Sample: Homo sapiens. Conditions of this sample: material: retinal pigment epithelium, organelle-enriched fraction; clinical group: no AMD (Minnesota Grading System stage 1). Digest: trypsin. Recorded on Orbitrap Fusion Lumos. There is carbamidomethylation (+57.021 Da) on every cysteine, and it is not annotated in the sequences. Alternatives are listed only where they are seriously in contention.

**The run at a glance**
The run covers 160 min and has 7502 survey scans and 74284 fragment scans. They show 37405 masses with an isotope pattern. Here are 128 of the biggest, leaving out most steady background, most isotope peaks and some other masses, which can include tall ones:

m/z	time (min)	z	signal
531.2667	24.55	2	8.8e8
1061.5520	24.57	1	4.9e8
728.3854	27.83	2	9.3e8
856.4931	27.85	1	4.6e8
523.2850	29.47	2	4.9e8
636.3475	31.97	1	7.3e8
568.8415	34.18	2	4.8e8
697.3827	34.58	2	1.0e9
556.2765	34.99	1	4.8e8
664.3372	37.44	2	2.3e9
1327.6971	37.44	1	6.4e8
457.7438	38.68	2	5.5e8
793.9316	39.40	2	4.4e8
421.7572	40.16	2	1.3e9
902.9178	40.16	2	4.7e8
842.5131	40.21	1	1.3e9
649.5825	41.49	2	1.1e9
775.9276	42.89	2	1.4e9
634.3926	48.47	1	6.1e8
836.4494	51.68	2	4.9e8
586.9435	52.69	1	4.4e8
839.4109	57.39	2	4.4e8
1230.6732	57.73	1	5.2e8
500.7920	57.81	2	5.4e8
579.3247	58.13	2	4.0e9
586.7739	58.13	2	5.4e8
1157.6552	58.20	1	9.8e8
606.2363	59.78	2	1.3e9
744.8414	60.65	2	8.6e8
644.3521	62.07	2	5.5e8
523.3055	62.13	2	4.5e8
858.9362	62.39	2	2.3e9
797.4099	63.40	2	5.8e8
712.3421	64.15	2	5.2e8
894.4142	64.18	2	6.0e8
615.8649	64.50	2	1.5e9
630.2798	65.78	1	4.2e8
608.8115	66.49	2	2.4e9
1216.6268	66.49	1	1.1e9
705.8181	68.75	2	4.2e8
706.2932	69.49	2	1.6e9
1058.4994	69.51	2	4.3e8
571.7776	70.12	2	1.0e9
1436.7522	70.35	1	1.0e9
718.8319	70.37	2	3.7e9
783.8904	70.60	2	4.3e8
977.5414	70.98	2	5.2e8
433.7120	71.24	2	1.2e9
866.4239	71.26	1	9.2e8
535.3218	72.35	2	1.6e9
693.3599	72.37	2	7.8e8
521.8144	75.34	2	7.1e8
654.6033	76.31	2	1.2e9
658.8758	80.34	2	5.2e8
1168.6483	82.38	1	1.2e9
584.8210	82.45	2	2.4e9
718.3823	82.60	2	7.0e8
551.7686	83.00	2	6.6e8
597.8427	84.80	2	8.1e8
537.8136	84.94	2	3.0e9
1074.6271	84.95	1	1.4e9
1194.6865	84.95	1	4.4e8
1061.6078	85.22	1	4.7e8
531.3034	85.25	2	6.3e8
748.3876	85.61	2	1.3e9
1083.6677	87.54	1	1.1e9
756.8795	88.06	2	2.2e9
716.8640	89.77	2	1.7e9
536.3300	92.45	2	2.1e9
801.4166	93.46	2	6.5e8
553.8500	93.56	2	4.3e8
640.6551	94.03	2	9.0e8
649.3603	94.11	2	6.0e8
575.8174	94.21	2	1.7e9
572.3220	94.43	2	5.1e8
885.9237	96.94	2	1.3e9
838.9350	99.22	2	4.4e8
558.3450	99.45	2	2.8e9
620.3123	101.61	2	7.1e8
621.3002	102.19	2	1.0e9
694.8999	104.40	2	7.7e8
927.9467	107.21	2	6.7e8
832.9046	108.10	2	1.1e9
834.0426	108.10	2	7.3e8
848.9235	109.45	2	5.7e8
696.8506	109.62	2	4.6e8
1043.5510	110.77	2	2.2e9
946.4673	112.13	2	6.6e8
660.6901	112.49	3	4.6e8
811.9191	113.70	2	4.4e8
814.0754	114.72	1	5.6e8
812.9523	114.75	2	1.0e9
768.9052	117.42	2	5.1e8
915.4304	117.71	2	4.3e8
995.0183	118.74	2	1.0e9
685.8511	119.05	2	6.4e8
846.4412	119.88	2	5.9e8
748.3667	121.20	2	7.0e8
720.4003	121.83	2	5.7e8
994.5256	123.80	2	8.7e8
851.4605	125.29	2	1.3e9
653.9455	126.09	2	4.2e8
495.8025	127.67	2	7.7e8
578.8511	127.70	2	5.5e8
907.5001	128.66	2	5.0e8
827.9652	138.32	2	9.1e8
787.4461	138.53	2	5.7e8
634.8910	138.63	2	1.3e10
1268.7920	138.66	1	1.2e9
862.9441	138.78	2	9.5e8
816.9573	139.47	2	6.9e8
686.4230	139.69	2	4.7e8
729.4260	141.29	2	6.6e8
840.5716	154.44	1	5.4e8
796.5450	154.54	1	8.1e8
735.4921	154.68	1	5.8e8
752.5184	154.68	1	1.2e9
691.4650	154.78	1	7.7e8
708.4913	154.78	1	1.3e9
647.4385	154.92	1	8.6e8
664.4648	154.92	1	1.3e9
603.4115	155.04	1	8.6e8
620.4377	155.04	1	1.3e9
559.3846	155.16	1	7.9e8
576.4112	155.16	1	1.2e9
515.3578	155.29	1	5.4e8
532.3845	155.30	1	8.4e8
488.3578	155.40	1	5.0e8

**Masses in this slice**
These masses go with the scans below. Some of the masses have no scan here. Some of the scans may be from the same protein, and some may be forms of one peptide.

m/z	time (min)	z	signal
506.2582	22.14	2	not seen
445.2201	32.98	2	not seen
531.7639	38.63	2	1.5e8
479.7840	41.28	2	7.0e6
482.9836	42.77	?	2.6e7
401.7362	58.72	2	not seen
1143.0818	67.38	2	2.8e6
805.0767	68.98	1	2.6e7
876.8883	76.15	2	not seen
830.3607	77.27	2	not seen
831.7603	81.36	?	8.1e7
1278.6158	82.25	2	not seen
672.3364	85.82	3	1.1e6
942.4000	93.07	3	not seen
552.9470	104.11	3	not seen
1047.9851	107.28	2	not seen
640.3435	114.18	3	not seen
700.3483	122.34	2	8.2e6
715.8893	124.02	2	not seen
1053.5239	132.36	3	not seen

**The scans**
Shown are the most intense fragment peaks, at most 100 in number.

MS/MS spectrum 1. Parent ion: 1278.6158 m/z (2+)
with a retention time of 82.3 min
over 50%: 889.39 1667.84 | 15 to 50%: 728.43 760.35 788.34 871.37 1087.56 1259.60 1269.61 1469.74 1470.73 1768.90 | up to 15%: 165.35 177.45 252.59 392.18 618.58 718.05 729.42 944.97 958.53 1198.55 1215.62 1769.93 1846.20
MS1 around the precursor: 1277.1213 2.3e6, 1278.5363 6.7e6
Call: LYDMQHTPTPIGDETEPTIIER (90%)
Fragment ions: 392.18 = b3 | 728.43 = y6 | 760.35 = a6 | 788.34 = b6 | 871.37 = b7-H2O | 889.39 = b7 | 944.97 = y17-NH3^2+ | 958.53 = y8 | 1087.56 = y9 | 1259.60 = y11 | 1269.61 = p-H2O^2+ | 1469.74 = y13 | 1667.84 = y15 | 1768.90 = y16

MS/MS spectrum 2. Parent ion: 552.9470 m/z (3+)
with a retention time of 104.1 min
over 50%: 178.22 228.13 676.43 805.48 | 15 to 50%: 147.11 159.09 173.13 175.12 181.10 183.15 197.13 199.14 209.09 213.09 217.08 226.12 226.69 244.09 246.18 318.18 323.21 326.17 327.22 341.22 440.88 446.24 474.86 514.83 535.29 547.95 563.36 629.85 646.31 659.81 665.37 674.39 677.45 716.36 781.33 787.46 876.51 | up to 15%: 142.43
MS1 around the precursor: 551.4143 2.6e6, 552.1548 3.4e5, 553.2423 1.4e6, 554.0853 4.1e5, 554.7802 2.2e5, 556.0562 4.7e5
Call: EKYDNMAELFAVVK (99%)
Fragment ions: 147.11 = y1 | 173.13 = y3^2+ | 246.18 = y2 | 318.18 = int. FAV | 563.36 = y5 | 676.43 = y6 | 787.46 = y7-H2O | 805.48 = y7 | 876.51 = y8

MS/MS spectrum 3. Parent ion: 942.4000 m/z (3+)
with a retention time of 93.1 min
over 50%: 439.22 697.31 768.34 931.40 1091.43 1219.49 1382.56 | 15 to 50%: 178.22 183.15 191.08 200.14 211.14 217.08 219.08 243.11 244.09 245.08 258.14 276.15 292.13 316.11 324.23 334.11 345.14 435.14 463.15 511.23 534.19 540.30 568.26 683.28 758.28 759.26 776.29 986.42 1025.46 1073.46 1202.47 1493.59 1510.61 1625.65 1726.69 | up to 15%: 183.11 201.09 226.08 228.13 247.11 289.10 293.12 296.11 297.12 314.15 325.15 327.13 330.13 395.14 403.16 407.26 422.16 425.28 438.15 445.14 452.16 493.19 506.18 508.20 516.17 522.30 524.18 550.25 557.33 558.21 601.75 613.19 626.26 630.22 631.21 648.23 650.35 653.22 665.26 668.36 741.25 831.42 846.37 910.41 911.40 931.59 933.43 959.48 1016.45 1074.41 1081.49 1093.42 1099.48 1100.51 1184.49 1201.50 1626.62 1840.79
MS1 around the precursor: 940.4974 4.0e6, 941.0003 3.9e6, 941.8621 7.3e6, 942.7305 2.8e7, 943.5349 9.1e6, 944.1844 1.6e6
Call: SMDEANQPLLTDQYQCYAEEYEK (99%)
Fragment ions: 183.15 = int. PL-CO | 191.08 = a2 | 201.09 = int. EA | 211.14 = int. PL | 217.08 = int. TD | 219.08 = b2 | 243.11 = int. NQ | 244.09 = int. DQ | 245.08 = int. DE | 258.14 = y2-H2O | 276.15 = y2 | 289.10 = int. QC | 292.13 = int. QY | 293.12 = int. EY | 314.15 = int. ANQ | 316.11 = int. DEA | 324.23 = int. PLL | 327.13 = int. TDQ-H2O | 330.13 = int. AEE | 334.11 = b3 | 345.14 = int. TDQ | 395.14 = int. CYA | 422.16 = int. EEY | 425.28 = int. PLLT | 439.22 = y3 | 445.14 = b4-H2O | 452.16 = int. YQC | 463.15 = b4 | 493.19 = int. YAEE | 508.20 = int. TDQY | 516.17 = b5-H2O | 524.18 = int. CYAE | 534.19 = b5 | 540.30 = int. PLLTD | 550.25 = y4-H2O | 568.26 = y4 | 630.22 = b6-H2O | 648.23 = b6 | 668.36 = int. PLLTDQ | 697.31 = y5 | 758.28 = b7-H2O | 759.26 = b7-NH3 | 768.34 = y6 | 776.29 = b7 | 931.40 = y7 | 986.42 = b9 | 1016.45 = y16-H2O^2+ | 1025.46 = y16^2+ | 1074.41 = y8-NH3 | 1091.43 = y8 | 1202.47 = y9-NH3 | 1219.49 = y9 | 1382.56 = y10 | 1493.59 = y11-NH3 | 1510.61 = y11 | 1625.65 = y12 | 1726.69 = y13

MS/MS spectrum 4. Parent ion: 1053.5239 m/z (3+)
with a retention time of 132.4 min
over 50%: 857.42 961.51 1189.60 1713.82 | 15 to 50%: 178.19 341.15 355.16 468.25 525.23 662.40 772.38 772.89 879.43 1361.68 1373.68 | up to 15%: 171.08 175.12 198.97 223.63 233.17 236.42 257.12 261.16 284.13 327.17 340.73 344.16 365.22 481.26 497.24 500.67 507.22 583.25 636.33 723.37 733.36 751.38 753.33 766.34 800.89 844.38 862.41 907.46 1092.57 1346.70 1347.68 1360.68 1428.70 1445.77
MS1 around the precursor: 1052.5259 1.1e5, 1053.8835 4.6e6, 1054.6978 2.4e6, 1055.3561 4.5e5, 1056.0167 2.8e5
Call: unknown

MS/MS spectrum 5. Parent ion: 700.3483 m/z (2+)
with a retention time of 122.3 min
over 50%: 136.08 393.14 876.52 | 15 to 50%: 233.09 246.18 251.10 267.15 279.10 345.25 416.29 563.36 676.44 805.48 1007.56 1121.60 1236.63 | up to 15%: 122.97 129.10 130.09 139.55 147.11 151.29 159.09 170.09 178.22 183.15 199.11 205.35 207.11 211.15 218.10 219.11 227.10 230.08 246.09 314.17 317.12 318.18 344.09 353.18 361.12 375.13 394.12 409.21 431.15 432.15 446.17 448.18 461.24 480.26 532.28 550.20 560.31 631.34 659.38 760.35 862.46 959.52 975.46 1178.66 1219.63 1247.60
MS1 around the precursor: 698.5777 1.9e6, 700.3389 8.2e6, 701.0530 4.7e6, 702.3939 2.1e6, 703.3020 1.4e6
Compared with scan 2, the neutral mass is about 257.14 Da lighter. Shared peaks include that scan's y1, y2, y5, y6, y7 and y8.
Call: YDNMAELFAVVK (99%)
Fragment ions: 129.10 = y1-H2O | 130.09 = y1-NH3 | 136.08 = Imm-Y | 147.11 = y1 | 218.10 = int. NM-CO | 219.11 = int. FA | 230.08 = int. DN | 246.09 = int. NM | 246.18 = y2 | 251.10 = a2 | 279.10 = b2 | 314.17 = int. AEL | 318.18 = int. FAV | 345.25 = y3 | 361.12 = int. DNM | 375.13 = b3-H2O | 393.14 = b3 | 416.29 = y4 | 446.17 = int. NMAE | 461.24 = int. AELF | 563.36 = y5 | 676.44 = y6 | 805.48 = y7 | 876.52 = y8 | 1007.56 = y9 | 1121.60 = y10 | 1236.63 = y11

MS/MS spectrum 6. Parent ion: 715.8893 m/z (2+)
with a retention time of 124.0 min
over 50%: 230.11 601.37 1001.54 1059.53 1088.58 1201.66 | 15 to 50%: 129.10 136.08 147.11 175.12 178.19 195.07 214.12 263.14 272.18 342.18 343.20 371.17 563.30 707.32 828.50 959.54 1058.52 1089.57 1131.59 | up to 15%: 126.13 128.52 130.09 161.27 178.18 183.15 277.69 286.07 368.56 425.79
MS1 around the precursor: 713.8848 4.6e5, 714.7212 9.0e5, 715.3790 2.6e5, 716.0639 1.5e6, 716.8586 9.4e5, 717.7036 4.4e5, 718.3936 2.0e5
Call: TQLEMNLPLMIK (99%)
Fragment ions: 129.10 = y1-H2O | 130.09 = y1-NH3 | 147.11 = y1 | 230.11 = b2 | 342.18 = int. PLM | 343.20 = b3 | 601.37 = y5 | 828.50 = y7 | 959.54 = y8 | 1088.58 = y9 | 1201.66 = y10

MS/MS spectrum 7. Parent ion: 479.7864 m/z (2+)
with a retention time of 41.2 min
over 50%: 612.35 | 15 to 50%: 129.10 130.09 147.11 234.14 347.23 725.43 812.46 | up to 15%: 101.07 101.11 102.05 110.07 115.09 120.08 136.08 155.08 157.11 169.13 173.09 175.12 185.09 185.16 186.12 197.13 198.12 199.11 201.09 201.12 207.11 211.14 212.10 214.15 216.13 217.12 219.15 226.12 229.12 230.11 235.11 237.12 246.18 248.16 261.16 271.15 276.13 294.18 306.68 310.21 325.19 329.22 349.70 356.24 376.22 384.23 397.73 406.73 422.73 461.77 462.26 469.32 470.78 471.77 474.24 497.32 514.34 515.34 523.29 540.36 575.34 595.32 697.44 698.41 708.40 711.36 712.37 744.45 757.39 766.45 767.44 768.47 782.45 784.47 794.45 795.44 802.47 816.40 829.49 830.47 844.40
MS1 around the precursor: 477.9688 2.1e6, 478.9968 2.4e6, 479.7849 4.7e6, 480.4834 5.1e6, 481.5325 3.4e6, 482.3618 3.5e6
Call: RNLLDLSK (99%)
Fragment ions: 101.11 = Imm-K | 129.10 = y1-H2O | 130.09 = y1-NH3 | 147.11 = y1 | 201.12 = int. LS | 216.13 = y2-H2O | 217.12 = y2-NH3 | 229.12 = int. LD | 234.14 = y2 | 271.15 = b2 | 306.68 = b5^2+ | 329.22 = y3-H2O | 347.23 = y3 | 356.24 = a3 | 384.23 = b3 | 397.73 = b7-H2O^2+ | 406.73 = b7^2+ | 462.26 = y4 | 469.32 = a4 | 470.78 = p-H2O^2+ | 497.32 = b4 | 575.34 = y5 | 595.32 = b5-NH3 | 612.35 = b5 | 697.44 = a6 | 708.40 = b6-NH3 | 725.43 = b6 | 784.47 = a7 | 794.45 = b7-H2O | 795.44 = b7-NH3 | 802.47 = y7 | 812.46 = b7

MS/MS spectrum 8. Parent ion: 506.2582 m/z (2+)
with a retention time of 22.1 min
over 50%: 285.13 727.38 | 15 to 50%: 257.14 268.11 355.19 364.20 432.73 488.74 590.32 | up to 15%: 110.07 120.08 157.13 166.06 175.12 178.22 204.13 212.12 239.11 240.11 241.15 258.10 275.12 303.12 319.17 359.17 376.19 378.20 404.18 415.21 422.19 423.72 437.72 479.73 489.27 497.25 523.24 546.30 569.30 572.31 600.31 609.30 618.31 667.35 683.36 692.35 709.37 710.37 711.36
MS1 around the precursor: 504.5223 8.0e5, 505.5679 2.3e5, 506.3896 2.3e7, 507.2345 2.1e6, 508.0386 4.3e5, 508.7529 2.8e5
Call: FHHTIGGSR (99%)
Fragment ions: 110.07 = Imm-H | 120.08 = Imm-F | 175.12 = y1 | 239.11 = int. HT | 257.14 = a2 | 275.12 = int. HH | 285.13 = b2 | 319.17 = y3 | 355.19 = y7-H2O^2+ | 359.17 = y4-NH3 | 364.20 = y7^2+ | 376.19 = y4 | 404.18 = b3-H2O | 422.19 = b3 | 423.72 = y8-H2O^2+ | 432.73 = y8^2+ | 489.27 = y5 | 497.25 = p-H2O^2+ | 523.24 = b4 | 572.31 = y6-H2O | 590.32 = y6 | 618.31 = b5-H2O | 709.37 = y7-H2O | 727.38 = y7

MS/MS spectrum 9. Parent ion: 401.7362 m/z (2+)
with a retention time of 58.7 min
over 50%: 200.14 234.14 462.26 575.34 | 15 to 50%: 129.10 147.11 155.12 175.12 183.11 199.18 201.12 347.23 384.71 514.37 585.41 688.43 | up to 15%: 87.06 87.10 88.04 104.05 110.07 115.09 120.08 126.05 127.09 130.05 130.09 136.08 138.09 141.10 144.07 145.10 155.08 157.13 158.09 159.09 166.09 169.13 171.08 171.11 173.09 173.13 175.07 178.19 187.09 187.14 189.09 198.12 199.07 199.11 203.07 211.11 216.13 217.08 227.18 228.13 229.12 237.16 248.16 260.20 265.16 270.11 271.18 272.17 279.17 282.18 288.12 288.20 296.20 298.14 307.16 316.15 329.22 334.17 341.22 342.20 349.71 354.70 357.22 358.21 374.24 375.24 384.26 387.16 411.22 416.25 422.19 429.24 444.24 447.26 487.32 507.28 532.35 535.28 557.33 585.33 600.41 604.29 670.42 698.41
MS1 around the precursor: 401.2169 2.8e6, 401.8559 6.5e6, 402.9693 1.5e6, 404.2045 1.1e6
Against scan 7, the neutral mass is about 156.10 Da lighter. Shared peaks include scan 7's y1, y2, y3, y4 and y5. Moved by the same mass: scan 7's b3 to 228.13 (b2 here), b4 to 341.22 (b3 here).
Call: NLLDLSK (99%)
Fragment ions: 87.06 = a1 | 88.04 = Imm-D | 129.10 = y1-H2O | 130.09 = y1-NH3 | 147.11 = y1 | 173.13 = int. LS-CO | 183.11 = int. LS-H2O | 199.18 = int. LL-CO | 200.14 = a2 | 201.12 = int. LS | 211.11 = b2-NH3 | 216.13 = y2-H2O | 227.18 = int. LL | 228.13 = b2 | 229.12 = int. LD | 234.14 = y2 | 279.17 = y5-H2O^2+ | 316.15 = int. DLS | 329.22 = y3-H2O | 341.22 = b3 | 342.20 = int. LLD | 347.23 = y3 | 429.24 = int. LDLS | 444.24 = y4-H2O | 462.26 = y4 | 557.33 = y5-H2O | 575.34 = y5

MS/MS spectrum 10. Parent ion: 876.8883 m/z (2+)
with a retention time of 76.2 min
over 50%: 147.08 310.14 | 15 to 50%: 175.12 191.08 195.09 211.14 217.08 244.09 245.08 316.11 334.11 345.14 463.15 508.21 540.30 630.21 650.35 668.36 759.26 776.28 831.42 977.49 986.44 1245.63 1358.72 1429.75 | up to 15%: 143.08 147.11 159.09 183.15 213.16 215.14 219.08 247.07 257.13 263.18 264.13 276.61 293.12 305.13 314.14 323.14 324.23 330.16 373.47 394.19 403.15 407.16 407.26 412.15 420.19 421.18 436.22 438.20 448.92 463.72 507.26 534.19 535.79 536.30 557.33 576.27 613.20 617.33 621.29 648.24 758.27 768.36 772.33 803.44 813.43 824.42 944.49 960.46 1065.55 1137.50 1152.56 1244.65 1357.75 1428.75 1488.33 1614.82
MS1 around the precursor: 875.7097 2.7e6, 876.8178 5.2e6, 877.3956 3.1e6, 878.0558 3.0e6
Against scan 3, the neutral mass is about 1072.42 Da lighter. The peaks in common include scan 3's b2, b3, b4, b5, b6, b7 and b9. Shifted by that mass: that scan's y9 to 147.08 (y1 here), y10 to 310.14 (y2 here), y11 to 438.20 (y3 here).
Call: SMDEANQPLLTDQYQ (99%)
Fragment ions: 147.08 = y1 | 191.08 = a2 | 219.08 = b2 | 293.12 = y2-NH3 | 310.14 = y2 | 314.14 = int. ANQ | 316.11 = int. DEA | 324.23 = int. PLL | 330.16 = int. LTD | 334.11 = b3 | 345.14 = int. TDQ | 407.16 = int. DQY | 420.19 = y3-H2O | 421.18 = y3-NH3 | 438.20 = y3 | 463.15 = b4 | 508.21 = int. TDQY | 534.19 = b5 | 540.30 = int. PLLTD | 630.21 = b6-H2O | 648.24 = b6 | 668.36 = int. PLLTDQ | 758.27 = b7-H2O | 759.26 = b7-NH3 | 776.28 = b7 | 960.46 = y8-NH3 | 977.49 = y8 | 986.44 = b9

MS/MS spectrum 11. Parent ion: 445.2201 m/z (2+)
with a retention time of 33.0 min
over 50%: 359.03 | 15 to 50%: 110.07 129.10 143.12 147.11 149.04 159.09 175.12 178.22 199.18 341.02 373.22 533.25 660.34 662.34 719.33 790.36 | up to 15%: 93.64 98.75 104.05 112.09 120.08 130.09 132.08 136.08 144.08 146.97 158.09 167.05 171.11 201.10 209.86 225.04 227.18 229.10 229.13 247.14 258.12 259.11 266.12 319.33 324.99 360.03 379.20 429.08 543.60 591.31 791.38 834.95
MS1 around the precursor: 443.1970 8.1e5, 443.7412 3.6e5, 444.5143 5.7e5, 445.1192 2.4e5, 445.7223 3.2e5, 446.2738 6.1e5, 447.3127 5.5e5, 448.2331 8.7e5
Call: VAWCPTR (99%)
Fragment ions: 112.09 = Imm-R-NH3 | 143.12 = a2 | 158.09 = y1-NH3 | 159.09 = Imm-W | 171.11 = b2 | 175.12 = y1 | 258.12 = y4-H2O^2+ | 373.22 = y3 | 533.25 = y4 | 719.33 = y5 | 790.36 = y6

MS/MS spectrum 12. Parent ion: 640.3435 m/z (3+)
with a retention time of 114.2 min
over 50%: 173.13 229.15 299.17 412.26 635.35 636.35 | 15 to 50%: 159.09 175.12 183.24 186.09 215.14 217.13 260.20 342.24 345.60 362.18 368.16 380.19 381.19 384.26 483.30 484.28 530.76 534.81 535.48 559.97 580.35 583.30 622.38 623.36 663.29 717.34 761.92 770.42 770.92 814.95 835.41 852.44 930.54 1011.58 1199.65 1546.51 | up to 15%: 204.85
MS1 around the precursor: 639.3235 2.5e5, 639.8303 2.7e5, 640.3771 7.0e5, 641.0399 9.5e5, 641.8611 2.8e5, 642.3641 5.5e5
Call: ELHPFDLHAMQNIILK (90%)
Fragment ions: 215.14 = a2 | 260.20 = y2 | 362.18 = b3-H2O | 380.19 = b3 | 530.76 = b9^2+ | 717.34 = b12^2+ | 761.92 = y13-NH3^2+ | 770.42 = y13^2+ | 770.92 = y13^2+ M+1 | 852.44 = b7 | 930.54 = y8

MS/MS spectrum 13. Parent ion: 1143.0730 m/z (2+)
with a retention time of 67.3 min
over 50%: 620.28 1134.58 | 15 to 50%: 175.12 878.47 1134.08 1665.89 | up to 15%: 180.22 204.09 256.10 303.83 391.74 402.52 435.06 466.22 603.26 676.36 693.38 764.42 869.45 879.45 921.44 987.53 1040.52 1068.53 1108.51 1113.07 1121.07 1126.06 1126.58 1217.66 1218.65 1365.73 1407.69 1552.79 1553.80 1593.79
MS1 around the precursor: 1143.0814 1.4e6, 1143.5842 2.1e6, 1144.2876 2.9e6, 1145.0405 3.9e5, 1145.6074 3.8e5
Call: RYNADISTFPLENAPIGHNR (90%)
Fragment ions: 175.12 = y1 | 466.22 = y4-NH3 | 603.26 = b5-NH3 | 620.28 = b5 | 676.36 = y6-NH3 | 693.38 = y6 | 764.42 = y7 | 878.47 = y8 | 921.44 = b8 | 1040.52 = a9 | 1068.53 = b9 | 1134.08 = p-H2O^2+ | 1134.58 = p-NH3^2+ | 1217.66 = y11 | 1218.65 = y11 M+1 | 1407.69 = b12 | 1552.79 = y14 | 1553.80 = y14 M+1 | 1665.89 = y15

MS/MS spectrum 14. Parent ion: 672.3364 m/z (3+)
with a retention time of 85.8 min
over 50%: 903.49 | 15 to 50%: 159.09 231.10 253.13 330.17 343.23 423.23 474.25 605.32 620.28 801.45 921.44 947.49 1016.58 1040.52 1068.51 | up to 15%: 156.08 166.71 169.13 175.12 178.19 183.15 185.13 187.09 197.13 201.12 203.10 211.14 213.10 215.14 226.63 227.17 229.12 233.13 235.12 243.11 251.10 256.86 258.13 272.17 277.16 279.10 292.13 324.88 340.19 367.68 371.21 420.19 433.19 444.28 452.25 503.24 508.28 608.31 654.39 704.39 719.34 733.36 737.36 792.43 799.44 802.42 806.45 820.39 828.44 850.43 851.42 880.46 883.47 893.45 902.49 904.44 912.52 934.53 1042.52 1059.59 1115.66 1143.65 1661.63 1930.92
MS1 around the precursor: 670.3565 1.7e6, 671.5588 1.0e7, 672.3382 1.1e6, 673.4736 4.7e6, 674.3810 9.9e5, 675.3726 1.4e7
Compared with scan 13, the neutral mass is about 270.14 Da lighter. Shared peaks include that scan's b5, b8 and b9. Moved by the same mass: that scan's y6 to 423.23 (y4 here), y8 to 608.31 (y6 here), y11 to 947.49 (y9 here).
Call: RYNADISTFPLENAPIGH (99%)
Fragment ions: 156.08 = y1 | 213.10 = y2 | 253.13 = b4^2+ | 340.19 = int. PLE | 423.23 = y4 | 474.25 = y9^2+ | 608.31 = y6 | 620.28 = b5 | 719.34 = y7-H2O | 733.36 = b6 | 737.36 = y7 | 820.39 = b7 | 850.43 = y8 | 893.45 = b16-NH3^2+ | 921.44 = b8 | 947.49 = y9 | 1040.52 = a9 | 1068.51 = b9

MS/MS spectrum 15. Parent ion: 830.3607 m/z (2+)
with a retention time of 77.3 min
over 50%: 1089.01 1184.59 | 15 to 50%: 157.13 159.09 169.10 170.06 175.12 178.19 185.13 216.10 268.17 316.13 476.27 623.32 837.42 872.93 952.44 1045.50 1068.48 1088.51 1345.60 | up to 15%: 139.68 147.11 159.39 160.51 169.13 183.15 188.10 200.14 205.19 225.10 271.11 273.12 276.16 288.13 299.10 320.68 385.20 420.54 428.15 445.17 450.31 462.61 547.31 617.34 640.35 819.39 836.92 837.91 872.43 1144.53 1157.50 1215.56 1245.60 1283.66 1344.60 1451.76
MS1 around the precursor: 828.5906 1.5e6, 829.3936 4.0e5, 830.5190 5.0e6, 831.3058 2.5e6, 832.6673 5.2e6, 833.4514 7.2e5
Call: WEEFDENYASLEK (99%)
Fragment ions: 147.11 = y1 | 159.09 = Imm-W | 276.16 = y2 | 288.13 = a2 | 316.13 = b2 | 445.17 = b3 | 476.27 = y4 | 547.31 = y5 | 1068.48 = y9 | 1215.56 = y10 | 1344.60 = y11 | 1345.60 = y11 M+1

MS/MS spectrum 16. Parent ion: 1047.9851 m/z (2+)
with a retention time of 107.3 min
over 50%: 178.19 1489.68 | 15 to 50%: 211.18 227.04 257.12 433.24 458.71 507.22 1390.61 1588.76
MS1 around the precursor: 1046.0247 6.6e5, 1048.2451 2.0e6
Call: YSQQVVEYDEFTTLMNK (60%); alternatively none of these (40%)
Fragment ions: 257.12 = int. QQ | 507.22 = b4 | 1390.61 = y11 | 1489.68 = y12 | 1588.76 = y13

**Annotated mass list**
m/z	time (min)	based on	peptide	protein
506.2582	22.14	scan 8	FHHTIGGSR	RPL15
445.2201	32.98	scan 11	VAWCPTR	MIOS
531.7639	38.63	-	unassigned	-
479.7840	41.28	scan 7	RNLLDLSK	TYRP1
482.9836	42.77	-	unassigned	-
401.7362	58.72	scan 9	NLLDLSK	TYRP1
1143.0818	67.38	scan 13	RYNADISTFPLENAPIGHNR	TYRP1
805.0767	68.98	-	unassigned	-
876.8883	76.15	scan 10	SMDEANQPLLTDQYQ	TYRP1
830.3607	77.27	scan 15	WEEFDENYASLEK	SYNE2
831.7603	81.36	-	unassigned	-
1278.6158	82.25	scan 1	LYDMQHTPTPIGDETEPTIIER	MIOS
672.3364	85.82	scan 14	RYNADISTFPLENAPIGH	TYRP1
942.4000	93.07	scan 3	SMDEANQPLLTDQYQCYAEEYEK	TYRP1
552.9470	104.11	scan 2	EKYDNMAELFAVVK	VPS28
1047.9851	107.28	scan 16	YSQQVVEYDEFTTLMNK (uncertain)	SYNE2, if the peptide is right
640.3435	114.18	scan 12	ELHPFDLHAMQNIILK	SYNE2
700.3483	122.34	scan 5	YDNMAELFAVVK	VPS28
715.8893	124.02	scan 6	TQLEMNLPLMIK	SYNE2
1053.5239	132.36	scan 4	unassigned	-

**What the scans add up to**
- Scans 1 and 11: 2 peptides of GATOR2 complex protein MIOS (MIOS, Q9NXC5). These scans cover residues 273-279 and 295-316 of its 875 residues.
- Scans 2 and 5: 2 peptides of Vacuolar protein sorting-associated protein 28 homolog (VPS28, Q9UK41). These scans cover residues 34-47 of its 221 residues.
- Scans 3, 7, 9, 10, 13 and 14: 6 peptides of 5,6-dihydroxyindole-2-carboxylic acid oxidase (TYRP1, P17643). These scans cover residues 131-138, 417-436 and 506-528 of its 537 residues.
- Scans 6, 12 and 15: 3 peptides of Nesprin-2 (SYNE2, Q8WXH0). These scans cover residues 665-676, 1288-1303 and 4840-4852 of its 6885 residues. Scan 16 may belong here too.